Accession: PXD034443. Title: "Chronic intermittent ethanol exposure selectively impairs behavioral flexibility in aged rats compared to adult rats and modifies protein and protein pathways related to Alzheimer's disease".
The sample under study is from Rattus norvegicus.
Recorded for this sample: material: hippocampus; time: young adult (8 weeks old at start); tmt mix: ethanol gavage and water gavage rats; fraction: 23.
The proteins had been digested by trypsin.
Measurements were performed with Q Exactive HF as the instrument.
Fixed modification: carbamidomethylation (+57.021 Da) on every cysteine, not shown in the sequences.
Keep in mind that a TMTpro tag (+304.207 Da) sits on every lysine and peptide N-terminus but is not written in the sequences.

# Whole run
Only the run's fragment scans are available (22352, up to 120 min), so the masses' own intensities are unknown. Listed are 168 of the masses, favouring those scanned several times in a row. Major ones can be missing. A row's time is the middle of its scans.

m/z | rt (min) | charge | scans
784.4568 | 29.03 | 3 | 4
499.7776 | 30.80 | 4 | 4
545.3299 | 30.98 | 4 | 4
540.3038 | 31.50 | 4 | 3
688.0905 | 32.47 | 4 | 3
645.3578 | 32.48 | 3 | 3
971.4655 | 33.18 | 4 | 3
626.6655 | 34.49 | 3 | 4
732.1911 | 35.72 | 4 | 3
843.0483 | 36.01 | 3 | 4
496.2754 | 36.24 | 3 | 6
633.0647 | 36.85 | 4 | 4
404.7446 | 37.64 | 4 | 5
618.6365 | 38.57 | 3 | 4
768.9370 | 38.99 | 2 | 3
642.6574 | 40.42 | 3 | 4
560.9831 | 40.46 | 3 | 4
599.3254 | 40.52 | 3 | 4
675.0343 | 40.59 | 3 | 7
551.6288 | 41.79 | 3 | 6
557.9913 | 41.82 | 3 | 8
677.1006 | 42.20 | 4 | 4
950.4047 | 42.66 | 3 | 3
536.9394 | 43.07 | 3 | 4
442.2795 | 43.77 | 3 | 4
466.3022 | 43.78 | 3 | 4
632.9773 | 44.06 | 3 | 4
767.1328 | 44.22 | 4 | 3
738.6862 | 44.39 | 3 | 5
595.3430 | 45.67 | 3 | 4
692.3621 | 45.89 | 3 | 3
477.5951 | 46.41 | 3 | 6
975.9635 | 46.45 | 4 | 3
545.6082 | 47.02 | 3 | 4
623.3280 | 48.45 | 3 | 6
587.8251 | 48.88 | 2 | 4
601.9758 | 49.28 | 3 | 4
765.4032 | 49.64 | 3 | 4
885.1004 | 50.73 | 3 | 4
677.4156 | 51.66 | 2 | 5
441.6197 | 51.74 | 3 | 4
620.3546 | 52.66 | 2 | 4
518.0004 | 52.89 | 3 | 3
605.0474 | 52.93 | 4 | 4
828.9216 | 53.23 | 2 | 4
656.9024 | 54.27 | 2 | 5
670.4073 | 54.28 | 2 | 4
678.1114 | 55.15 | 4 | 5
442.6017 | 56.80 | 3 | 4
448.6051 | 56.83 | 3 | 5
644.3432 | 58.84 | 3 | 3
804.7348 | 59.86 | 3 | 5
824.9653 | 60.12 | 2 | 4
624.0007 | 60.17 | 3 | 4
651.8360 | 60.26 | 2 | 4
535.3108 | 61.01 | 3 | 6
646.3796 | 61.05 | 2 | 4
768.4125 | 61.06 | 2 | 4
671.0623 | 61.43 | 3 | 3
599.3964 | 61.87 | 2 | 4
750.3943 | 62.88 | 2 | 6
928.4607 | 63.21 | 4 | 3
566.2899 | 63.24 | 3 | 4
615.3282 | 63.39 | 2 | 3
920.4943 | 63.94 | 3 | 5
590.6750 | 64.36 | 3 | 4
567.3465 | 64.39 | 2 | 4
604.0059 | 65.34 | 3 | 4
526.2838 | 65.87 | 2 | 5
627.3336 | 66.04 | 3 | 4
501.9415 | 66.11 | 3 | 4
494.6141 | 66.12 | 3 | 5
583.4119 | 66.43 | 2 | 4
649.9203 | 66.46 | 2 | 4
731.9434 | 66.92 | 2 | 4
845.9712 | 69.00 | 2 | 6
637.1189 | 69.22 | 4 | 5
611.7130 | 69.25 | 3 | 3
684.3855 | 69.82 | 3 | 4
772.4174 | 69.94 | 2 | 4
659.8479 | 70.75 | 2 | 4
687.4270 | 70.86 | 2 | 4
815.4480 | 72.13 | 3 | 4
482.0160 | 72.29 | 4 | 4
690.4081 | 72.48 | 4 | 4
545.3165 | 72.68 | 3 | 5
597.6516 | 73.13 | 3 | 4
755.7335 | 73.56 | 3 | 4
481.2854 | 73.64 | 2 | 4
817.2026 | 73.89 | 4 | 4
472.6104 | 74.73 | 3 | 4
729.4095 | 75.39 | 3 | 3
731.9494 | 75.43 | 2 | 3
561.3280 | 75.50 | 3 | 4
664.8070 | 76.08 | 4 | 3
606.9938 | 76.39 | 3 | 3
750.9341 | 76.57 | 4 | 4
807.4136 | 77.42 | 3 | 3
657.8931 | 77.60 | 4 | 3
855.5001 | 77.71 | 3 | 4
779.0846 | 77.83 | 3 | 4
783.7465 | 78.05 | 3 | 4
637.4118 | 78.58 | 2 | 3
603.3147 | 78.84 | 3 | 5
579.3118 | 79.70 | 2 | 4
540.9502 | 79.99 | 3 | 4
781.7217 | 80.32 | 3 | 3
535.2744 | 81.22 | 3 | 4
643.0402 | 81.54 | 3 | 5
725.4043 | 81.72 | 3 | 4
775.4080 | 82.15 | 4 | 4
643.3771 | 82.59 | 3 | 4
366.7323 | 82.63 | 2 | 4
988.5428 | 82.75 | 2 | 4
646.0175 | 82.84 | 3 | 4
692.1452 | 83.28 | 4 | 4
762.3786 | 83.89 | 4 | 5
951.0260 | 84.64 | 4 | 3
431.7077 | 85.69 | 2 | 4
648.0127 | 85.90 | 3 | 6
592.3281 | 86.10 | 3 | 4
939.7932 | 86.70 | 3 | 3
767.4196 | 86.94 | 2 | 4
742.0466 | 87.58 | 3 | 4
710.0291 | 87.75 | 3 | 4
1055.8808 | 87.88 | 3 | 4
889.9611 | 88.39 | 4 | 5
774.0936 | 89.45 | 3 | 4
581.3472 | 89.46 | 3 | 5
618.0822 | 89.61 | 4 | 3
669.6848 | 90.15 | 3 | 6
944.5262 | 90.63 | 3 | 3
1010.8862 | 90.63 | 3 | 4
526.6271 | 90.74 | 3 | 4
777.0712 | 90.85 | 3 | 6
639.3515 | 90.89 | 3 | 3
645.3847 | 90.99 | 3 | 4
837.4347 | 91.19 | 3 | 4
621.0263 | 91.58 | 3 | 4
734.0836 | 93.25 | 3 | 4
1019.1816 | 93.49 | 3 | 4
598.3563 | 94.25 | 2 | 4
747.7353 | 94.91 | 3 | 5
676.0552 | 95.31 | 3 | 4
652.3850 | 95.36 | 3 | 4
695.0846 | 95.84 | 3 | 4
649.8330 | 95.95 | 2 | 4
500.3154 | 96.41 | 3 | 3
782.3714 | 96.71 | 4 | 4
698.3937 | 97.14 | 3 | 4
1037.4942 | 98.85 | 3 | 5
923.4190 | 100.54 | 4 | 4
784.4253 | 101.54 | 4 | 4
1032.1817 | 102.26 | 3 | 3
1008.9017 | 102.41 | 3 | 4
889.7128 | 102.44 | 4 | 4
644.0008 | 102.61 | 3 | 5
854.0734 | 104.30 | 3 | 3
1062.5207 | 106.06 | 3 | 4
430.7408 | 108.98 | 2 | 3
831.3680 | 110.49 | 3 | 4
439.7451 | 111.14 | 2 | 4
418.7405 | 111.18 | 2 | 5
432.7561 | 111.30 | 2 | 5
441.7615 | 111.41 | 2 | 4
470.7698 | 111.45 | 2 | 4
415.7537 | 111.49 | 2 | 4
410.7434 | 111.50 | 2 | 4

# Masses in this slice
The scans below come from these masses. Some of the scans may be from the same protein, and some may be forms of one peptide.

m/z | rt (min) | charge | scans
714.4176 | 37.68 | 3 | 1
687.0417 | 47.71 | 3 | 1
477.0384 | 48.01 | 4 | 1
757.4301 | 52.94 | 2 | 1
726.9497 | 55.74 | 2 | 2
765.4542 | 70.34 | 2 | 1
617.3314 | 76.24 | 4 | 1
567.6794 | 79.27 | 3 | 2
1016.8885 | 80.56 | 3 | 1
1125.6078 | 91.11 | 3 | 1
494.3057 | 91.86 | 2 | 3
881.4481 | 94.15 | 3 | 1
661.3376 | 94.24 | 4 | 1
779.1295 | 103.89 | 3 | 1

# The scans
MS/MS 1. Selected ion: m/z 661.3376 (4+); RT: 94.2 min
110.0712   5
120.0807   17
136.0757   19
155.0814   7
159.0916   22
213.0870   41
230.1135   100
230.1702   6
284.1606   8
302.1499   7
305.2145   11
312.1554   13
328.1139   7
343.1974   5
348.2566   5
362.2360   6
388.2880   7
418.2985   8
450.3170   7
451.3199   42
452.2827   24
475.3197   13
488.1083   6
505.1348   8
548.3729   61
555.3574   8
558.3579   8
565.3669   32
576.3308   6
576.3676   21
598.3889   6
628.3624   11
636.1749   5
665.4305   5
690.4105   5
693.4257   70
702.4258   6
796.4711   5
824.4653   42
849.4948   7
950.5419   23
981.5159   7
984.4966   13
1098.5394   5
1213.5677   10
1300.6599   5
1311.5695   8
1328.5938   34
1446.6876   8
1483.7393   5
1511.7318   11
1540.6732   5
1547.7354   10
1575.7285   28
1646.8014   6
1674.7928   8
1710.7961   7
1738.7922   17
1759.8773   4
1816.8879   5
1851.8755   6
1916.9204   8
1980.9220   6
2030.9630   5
Candidate: GITWGEDTLM(+15.99)EYLENPK + a sodium ion in place of a proton (+21.982 Da) (site open) [about even, 50%]; else GITW(+15.99)GEDTLMEYLENPK with a sodium ion in place of a proton (+21.982 Da) (unlocalised) [about even, 40%]
What each peak is (top candidate):
136.0757: Y immonium
159.0916: W immonium
305.2145: tag ion
362.2360: b1
451.3199: y1
475.3197: b2
548.3729: y2
558.3579: b3-H2O
576.3676: b3
1511.7318: b11-CH4SO
1547.7354: a11
1575.7285: b11
1674.7928: b12-CH4SO
1710.7961: a12
1738.7922: b12
1759.8773: y12-CH4SO
1816.8879: y13-CH4SO
1851.8755: b13
1916.9204: b14-CH4SO
1980.9220: b14
2030.9630: b15-CH4SO

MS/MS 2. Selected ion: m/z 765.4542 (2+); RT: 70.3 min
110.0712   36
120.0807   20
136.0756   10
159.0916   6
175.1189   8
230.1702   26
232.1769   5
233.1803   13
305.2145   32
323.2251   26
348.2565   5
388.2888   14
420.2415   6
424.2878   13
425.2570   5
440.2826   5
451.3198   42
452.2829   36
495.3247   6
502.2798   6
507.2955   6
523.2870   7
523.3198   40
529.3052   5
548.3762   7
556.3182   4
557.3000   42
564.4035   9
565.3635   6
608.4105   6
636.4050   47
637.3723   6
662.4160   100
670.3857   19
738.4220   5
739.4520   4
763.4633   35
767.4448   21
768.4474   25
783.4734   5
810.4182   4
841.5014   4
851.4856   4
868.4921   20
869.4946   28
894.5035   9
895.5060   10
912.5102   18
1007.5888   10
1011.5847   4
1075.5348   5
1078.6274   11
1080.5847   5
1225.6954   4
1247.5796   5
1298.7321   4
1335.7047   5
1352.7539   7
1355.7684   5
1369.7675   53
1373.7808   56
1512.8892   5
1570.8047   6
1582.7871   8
Candidate: FALMTPNK [almost certain, 99%]
What each peak is:
120.0807: F immonium
305.2145: tag ion
424.2878: a1
451.3198: y1
452.2829: b1
495.3247: a2
523.3198: b2
565.3635: y2
608.4105: a3
636.4050: b3
662.4160: y3
739.4520: a4
763.4633: y4
767.4448: b4
868.4921: b5
894.5035: y5
1007.5888: y6
1078.6274: y7

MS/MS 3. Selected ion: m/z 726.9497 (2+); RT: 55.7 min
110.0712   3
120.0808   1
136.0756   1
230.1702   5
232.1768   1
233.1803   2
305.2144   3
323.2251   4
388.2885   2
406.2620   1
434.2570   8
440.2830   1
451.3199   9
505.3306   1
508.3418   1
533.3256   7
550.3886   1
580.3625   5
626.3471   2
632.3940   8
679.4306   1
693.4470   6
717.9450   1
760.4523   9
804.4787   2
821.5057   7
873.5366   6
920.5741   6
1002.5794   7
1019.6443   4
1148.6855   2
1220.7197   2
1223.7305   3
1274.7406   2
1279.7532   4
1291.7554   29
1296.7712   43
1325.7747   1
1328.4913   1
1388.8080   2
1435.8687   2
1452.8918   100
Candidate: EVVQLEK [almost certain, 99%]
What each peak is:
305.2144: tag ion
406.2620: a1
434.2570: b1
451.3199: y1
505.3306: a2
533.3256: b2
580.3625: y2
632.3940: b3
693.4470: y3
717.9450: parent-H2O²⁺
760.4523: b4
804.4787: y4-NH3
821.5057: y4
873.5366: b5
920.5741: y5
1002.5794: b6
1019.6443: y6
1452.8918: parent

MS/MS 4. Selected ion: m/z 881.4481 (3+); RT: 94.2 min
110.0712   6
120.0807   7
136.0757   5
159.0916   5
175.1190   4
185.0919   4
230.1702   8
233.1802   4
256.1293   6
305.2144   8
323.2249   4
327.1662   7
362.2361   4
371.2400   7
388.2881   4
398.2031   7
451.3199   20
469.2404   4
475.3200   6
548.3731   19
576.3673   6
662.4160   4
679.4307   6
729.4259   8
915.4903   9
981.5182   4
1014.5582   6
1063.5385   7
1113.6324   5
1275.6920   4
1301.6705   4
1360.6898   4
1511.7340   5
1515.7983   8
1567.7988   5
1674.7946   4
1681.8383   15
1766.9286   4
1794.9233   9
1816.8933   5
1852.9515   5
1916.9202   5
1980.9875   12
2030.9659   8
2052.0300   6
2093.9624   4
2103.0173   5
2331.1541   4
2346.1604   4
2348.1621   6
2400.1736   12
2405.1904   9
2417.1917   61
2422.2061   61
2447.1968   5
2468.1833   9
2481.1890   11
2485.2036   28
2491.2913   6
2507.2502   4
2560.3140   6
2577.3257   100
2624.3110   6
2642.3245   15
Candidate: GITWGEDTLM(+15.99)EYLENPK with a sodium ion in place of a proton (+21.982 Da) (unlocalised) [about even, 40%]
What each peak is:
136.0757: Y immonium
159.0916: W immonium
305.2144: tag ion
362.2361: b1
451.3199: y1
475.3200: b2
548.3731: y2
576.3673: b3
662.4160: y3
1063.5385: b7
1301.6705: y8-CH4SO
1511.7340: b11-CH4SO
1515.7983: y10-CH4SO
1674.7946: b12-CH4SO
1816.8933: y13-CH4SO
1916.9202: b14-CH4SO
2030.9659: b15-CH4SO
2642.3245: parent

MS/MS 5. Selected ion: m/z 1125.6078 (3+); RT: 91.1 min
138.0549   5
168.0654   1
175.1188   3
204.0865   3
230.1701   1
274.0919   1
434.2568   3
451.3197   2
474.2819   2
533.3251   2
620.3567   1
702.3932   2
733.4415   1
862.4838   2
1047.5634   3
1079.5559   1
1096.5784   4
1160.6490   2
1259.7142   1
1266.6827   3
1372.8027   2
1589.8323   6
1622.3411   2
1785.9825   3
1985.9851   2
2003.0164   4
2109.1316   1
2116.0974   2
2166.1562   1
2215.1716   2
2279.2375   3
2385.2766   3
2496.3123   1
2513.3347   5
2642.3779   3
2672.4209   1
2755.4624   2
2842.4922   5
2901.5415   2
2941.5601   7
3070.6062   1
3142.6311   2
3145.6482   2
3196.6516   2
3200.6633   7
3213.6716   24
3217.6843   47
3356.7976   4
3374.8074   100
Candidate: EVSLEQGIVLPCRPPEGIPPAEVEWLR [almost certain, 99%]
What each peak is:
175.1188: y1
434.2568: b1
474.2819: y3
533.3251: b2
620.3567: b3
702.3932: y5
733.4415: b4
862.4838: b5
1047.5634: b7
1079.5559: y9-NH3
1096.5784: y9
1160.6490: b8
1259.7142: b9
1266.6827: y11
1372.8027: b10
1589.8323: y14
1785.9825: b13
1985.9851: y17-NH3
2003.0164: y17
2109.1316: b16
2116.0974: y18
2166.1562: b17
2215.1716: y19
2279.2375: b18
2385.2766: y21
2496.3123: y22-NH3
2513.3347: y22
2642.3779: y23
2755.4624: y24
2842.4922: y25
2901.5415: b24
2941.5601: y26
3070.6062: b25-NH3
3374.8074: parent

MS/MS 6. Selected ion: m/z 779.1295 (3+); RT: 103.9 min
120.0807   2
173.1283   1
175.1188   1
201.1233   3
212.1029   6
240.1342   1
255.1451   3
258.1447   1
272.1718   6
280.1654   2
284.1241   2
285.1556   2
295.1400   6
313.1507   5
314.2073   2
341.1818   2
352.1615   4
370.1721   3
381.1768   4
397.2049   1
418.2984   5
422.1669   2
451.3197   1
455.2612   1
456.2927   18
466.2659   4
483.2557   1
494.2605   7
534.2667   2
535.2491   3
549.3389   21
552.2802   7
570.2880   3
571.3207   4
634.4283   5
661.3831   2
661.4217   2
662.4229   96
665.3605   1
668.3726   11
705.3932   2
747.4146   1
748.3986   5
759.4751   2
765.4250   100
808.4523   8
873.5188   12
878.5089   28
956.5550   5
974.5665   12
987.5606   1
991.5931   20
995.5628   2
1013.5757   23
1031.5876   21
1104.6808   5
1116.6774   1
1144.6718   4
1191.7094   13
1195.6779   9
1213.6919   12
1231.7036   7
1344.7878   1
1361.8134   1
Candidate: LMIPNTGISLLIPPDAIPR [almost certain, 99%]
What each peak is:
173.1283: IS-CO internal
175.1188: y1
201.1233: IS internal
212.1029: PN internal
240.1342: GIS-H2O internal
255.1451: y2-NH3
258.1447: GIS internal
272.1718: y2
284.1241: PDA internal
295.1400: PNT-H2O internal
313.1507: PNT internal
314.2073: ISL internal
370.1721: PNTG internal
381.1768: PPDA internal
397.2049: PDAI internal
418.2984: b1
456.2927: y4
483.2557: PNTGI internal
494.2605: PPDAI internal
549.3389: b2
570.2880: PNTGIS internal
571.3207: y5
634.4283: a3
662.4229: b3
668.3726: y6
747.4146: y7-H2O
748.3986: y7-NH3
759.4751: b4
765.4250: y7
873.5188: b5
878.5089: y8
956.5550: b6-H2O
974.5665: b6
991.5931: y9
1013.5757: b7-H2O
1031.5876: b7
1104.6808: y10
1116.6774: a8
1144.6718: b8
1191.7094: y11
1213.6919: b9-H2O
1231.7036: b9
1344.7878: b10
1361.8134: y13

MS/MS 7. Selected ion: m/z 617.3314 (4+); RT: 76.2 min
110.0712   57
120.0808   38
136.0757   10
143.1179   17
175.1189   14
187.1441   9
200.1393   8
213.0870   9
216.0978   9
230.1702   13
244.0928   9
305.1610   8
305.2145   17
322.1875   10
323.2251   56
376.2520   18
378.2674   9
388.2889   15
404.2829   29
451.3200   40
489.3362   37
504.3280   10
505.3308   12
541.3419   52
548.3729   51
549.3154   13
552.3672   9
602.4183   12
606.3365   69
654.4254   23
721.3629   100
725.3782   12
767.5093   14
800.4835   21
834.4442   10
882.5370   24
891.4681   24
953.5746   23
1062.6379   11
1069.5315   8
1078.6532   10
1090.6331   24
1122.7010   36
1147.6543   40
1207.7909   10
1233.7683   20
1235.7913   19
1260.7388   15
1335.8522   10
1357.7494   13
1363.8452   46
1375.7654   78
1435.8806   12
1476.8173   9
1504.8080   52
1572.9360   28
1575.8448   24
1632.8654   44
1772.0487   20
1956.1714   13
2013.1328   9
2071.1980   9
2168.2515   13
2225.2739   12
Candidate: VHLLN(+0.98)AHGLDEAGIDGGGIFR [almost certain, 99%]
What each peak is:
110.0712: H immonium
120.0808: F immonium
175.1189: y1
305.1610: y2-NH3
305.2145: tag ion
322.1875: y2
404.2829: b1
541.3419: b2
549.3154: y5
606.3365: y6
654.4254: b3
721.3629: y7
767.5093: b4
834.4442: y8
882.5370: b5
891.4681: y9
953.5746: b6
1062.6379: a7
1090.6331: b7
1147.6543: b8
1260.7388: b9
1357.7494: b10-H2O
1375.7654: b10
1476.8173: a11
1504.8080: b11
1575.8448: b12
1632.8654: b13

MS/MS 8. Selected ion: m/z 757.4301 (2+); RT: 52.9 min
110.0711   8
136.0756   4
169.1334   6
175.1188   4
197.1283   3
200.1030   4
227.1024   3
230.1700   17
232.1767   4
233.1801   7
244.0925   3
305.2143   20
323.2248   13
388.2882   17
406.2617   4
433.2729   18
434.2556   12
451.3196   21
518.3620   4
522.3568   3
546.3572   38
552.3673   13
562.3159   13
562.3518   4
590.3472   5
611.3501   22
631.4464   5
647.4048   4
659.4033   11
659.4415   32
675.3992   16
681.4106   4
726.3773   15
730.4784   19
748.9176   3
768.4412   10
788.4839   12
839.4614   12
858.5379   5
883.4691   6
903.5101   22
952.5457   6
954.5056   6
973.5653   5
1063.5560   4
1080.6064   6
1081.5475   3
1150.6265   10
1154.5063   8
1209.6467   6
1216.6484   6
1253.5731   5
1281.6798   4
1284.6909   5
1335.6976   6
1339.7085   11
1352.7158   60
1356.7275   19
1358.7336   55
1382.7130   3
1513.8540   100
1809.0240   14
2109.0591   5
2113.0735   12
Candidate: EQLLDCK [almost certain, 99%]
What each peak is:
305.2143: tag ion
406.2617: a1
434.2556: b1
451.3196: y1
562.3159: b2
611.3501: y2
647.4048: a3
675.3992: b3
726.3773: y3
748.9176: parent-NH3²⁺
788.4839: b4
839.4614: y4
903.5101: b5
952.5457: y5
1080.6064: y6
1513.8540: parent

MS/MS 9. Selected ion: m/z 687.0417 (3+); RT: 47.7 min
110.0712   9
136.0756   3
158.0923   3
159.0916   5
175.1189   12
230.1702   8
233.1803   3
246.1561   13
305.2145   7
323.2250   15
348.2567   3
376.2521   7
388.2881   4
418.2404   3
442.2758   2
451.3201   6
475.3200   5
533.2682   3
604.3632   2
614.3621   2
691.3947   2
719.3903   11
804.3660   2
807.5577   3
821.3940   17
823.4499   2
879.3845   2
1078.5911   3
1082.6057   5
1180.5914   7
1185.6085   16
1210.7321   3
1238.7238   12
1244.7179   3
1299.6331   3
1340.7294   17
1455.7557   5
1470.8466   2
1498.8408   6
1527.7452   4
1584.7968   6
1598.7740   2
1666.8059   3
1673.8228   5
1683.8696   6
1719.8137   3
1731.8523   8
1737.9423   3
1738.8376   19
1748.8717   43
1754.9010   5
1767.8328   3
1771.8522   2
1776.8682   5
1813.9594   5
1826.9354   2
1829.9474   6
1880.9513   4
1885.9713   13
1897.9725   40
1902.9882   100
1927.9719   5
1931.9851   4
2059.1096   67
Candidate: AVEDSKPYWEAR [almost certain, 99%]
What each peak is:
136.0756: Y immonium
158.0923: y1-NH3
159.0916: W immonium
175.1189: y1
246.1561: y2
305.2145: tag ion
348.2567: a1
376.2521: b1
475.3200: b2
604.3632: b3
691.3947: a4
719.3903: b4
804.3660: y6-NH3
821.3940: y6
1210.7321: a6
1238.7238: b6
1340.7294: y8
1455.7557: y9
1470.8466: a8
1498.8408: b8
1584.7968: y10
1683.8696: y11
1813.9594: b10
2059.1096: parent

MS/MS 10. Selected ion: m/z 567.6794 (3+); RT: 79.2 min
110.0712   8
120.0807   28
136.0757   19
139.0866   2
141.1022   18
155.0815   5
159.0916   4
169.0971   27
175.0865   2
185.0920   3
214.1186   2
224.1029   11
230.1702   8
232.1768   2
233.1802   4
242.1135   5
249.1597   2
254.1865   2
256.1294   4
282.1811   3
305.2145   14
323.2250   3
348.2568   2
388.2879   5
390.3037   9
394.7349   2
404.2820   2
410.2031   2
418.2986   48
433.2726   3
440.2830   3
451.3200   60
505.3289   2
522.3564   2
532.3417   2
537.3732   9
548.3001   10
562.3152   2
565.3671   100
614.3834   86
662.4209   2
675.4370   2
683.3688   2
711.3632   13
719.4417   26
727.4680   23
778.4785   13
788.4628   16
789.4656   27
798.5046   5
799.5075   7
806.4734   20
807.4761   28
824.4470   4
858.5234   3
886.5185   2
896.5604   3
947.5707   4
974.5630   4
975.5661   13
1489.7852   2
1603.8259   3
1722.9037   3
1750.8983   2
Candidate: LFPGSPAIYK [almost certain, 99%]
What each peak is:
120.0807: F immonium
136.0757: Y immonium
141.1022: PA-CO internal
155.0815: PG internal
169.0971: PA internal
185.0920: SP internal
224.1029: PGS-H2O internal
242.1135: PGS internal
256.1294: SPA internal
282.1811: PAI internal
305.2145: tag ion
390.3037: a1
410.2031: PGSPA internal
418.2986: b1
451.3200: y1
537.3732: a2
565.3671: b2
614.3834: y2
662.4209: b3
719.4417: b4
727.4680: y3
778.4785: a5
788.4628: b5-H2O
798.5046: y4
806.4734: b5
974.5630: b7

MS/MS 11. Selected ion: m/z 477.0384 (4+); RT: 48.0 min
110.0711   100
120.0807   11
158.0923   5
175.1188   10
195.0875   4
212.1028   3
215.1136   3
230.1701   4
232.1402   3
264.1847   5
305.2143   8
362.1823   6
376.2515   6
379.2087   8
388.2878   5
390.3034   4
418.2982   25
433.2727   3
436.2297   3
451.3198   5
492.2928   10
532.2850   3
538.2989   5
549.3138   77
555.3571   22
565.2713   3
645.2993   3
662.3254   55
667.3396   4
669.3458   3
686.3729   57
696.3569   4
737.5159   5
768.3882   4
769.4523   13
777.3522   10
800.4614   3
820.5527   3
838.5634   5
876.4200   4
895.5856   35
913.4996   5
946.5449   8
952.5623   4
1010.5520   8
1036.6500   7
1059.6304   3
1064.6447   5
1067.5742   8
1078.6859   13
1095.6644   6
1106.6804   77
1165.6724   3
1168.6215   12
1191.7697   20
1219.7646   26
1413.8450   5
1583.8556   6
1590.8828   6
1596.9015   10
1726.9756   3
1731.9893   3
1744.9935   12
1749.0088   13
Candidate: KTGPNLHGLFGR [almost certain, 99%]
What each peak is:
110.0711: H immonium
120.0807: F immonium
158.0923: y1-NH3
175.1188: y1
195.0875: HG internal
212.1028: PN internal
215.1136: y2-NH3
232.1402: y2
305.2143: tag ion
362.1823: y3-NH3
379.2087: y3
492.2928: y4
532.2850: y5-NH3
549.3138: y5
669.3458: y6-NH3
686.3729: y6
737.5159: b1
820.5527: b2-H2O
838.5634: b2
895.5856: b3
913.4996: y8
1010.5520: y9
1067.5742: y10
1078.6859: a5
1106.6804: b5
1168.6215: y11
1191.7697: a6
1219.7646: b6
1413.8450: b8

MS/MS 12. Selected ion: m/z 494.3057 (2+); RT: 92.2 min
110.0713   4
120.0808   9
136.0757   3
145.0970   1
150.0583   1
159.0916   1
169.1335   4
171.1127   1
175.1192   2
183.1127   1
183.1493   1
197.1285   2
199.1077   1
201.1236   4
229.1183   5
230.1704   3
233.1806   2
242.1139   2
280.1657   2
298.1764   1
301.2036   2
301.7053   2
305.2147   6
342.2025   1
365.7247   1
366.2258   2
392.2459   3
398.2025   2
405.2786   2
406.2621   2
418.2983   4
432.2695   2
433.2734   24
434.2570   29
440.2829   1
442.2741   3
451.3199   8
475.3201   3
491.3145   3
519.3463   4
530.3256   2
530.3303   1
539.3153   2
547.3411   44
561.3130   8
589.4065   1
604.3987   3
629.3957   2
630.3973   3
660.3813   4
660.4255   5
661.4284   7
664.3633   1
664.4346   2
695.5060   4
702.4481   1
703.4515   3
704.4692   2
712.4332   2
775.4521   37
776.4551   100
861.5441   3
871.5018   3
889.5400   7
Candidate: no reliable match

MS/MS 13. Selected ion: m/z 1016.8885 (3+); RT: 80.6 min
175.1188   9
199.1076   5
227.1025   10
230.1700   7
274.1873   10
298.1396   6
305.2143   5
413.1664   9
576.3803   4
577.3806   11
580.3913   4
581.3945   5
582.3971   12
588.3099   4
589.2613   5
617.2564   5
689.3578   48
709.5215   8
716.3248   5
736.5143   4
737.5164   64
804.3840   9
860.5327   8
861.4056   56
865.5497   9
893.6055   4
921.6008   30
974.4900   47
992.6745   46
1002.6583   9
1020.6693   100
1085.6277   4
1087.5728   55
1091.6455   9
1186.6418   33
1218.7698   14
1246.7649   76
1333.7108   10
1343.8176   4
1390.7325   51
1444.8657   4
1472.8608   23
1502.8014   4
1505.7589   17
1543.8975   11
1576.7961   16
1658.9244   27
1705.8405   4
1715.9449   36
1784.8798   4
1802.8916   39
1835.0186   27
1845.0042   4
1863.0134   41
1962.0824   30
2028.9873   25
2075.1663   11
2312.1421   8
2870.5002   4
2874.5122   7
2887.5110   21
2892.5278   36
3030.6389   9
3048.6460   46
Candidate: KPSVPEPEADGFVLLGDTANEVR [almost certain, 99%]
What each peak is:
175.1188: y1
199.1076: PE-CO internal
227.1025: PE internal
274.1873: y2
298.1396: PEA internal
305.2143: tag ion
413.1664: PEAD internal
588.3099: y5
617.2564: PEADGF internal
689.3578: y6
709.5215: a1
737.5164: b1
804.3840: y7
861.4056: y8
893.6055: a3
921.6008: b3
974.4900: y9
992.6745: a4
1002.6583: b4-H2O
1020.6693: b4
1085.6277: b15-H2O²⁺
1087.5728: y10
1186.6418: y11
1218.7698: a6
1246.7649: b6
1333.7108: y12
1343.8176: b7
1390.7325: y13
1444.8657: a8
1472.8608: b8
1505.7589: y14
1543.8975: b9
1576.7961: y15
1658.9244: b10
1705.8405: y16
1715.9449: b11
1784.8798: y17-H2O
1802.8916: y17
1835.0186: a12
1845.0042: b12-H2O
1863.0134: b12
1962.0824: b13
2028.9873: y19
2075.1663: b14
2312.1421: y22
3048.6460: parent

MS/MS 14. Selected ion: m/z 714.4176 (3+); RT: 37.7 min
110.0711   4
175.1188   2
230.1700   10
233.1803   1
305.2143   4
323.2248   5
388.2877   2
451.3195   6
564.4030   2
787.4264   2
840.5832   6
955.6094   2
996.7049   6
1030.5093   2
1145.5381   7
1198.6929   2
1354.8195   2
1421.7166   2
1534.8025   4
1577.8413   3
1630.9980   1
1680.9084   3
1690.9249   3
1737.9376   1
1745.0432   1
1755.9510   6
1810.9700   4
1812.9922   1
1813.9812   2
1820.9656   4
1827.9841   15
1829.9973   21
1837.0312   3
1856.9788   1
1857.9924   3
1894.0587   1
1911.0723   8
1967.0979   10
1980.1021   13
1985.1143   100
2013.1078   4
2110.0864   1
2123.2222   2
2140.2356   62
Candidate: EVDNFVDKLK + a sodium ion in place of a proton (+21.982 Da) (site open) [about even, 40%]
What each peak is:
305.2143: tag ion
451.3195: y1
564.4030: y2
996.7049: y3
1030.5093: b6
1145.5381: b7
1577.8413: b8
1690.9249: b9

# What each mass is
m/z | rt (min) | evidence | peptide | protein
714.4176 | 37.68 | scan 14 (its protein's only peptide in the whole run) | EVDNFVDKLK and a sodium ion in place of a proton (+21.982 Da), position not fixed by the fragments (only a guess) | Arcn1, if the peptide is right (rests on one peptide)
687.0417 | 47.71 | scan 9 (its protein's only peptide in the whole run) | AVEDSKPYWEAR | Sh3bp5 (rests on one peptide)
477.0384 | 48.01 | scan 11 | KTGPNLHGLFGR | Cycs
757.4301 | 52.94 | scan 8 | EQLLDCK | Ranbp2
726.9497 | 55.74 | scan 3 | EVVQLEK | Unc5a
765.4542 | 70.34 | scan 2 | FALMTPNK | Ranbp2
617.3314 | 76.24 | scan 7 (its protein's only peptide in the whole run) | VHLLN(+0.98)AHGLDEAGIDGGGIFR | Ube3c (rests on one peptide)
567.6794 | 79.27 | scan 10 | LFPGSPAIYK | Ranbp2
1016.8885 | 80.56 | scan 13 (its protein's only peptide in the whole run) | KPSVPEPEADGFVLLGDTANEVR | Umad1 (rests on one peptide)
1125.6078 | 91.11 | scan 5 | EVSLEQGIVLPCRPPEGIPPAEVEWLR | Unc5a
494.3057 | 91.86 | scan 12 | no label | -
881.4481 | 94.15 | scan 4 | GITWGEDTLM(+15.99)EYLENPK with a sodium ion in place of a proton (+21.982 Da) (unlocalised) (only a guess) | Cycs, if the peptide is right
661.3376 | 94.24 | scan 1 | GITWGEDTLM(+15.99)EYLENPK and a sodium ion in place of a proton (+21.982 Da), position not fixed by the fragments (site uncertain) | Cycs
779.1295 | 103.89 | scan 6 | LMIPNTGISLLIPPDAIPR | Unc5a

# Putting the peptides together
- Scans 1 and 11: 2 peptides of Cytochrome c, somatic (Cycs, P62898). These scans cover residues 28-39 and 57-73 of its 105 residues. Scan 4 may belong here too.
- Scans 2, 8 and 10: 3 peptides of E3 SUMO-protein ligase RanBP2 (Ranbp2, A0A8I5YC36). These scans cover residues 124-133, 136-142 and 1403-1410 of its 3114 residues.
- Scans 3, 5 and 6: 3 peptides of Netrin receptor UNC5A (Unc5a, O08721). These scans cover residues 159-185, 510-528 and 680-686 of its 898 residues.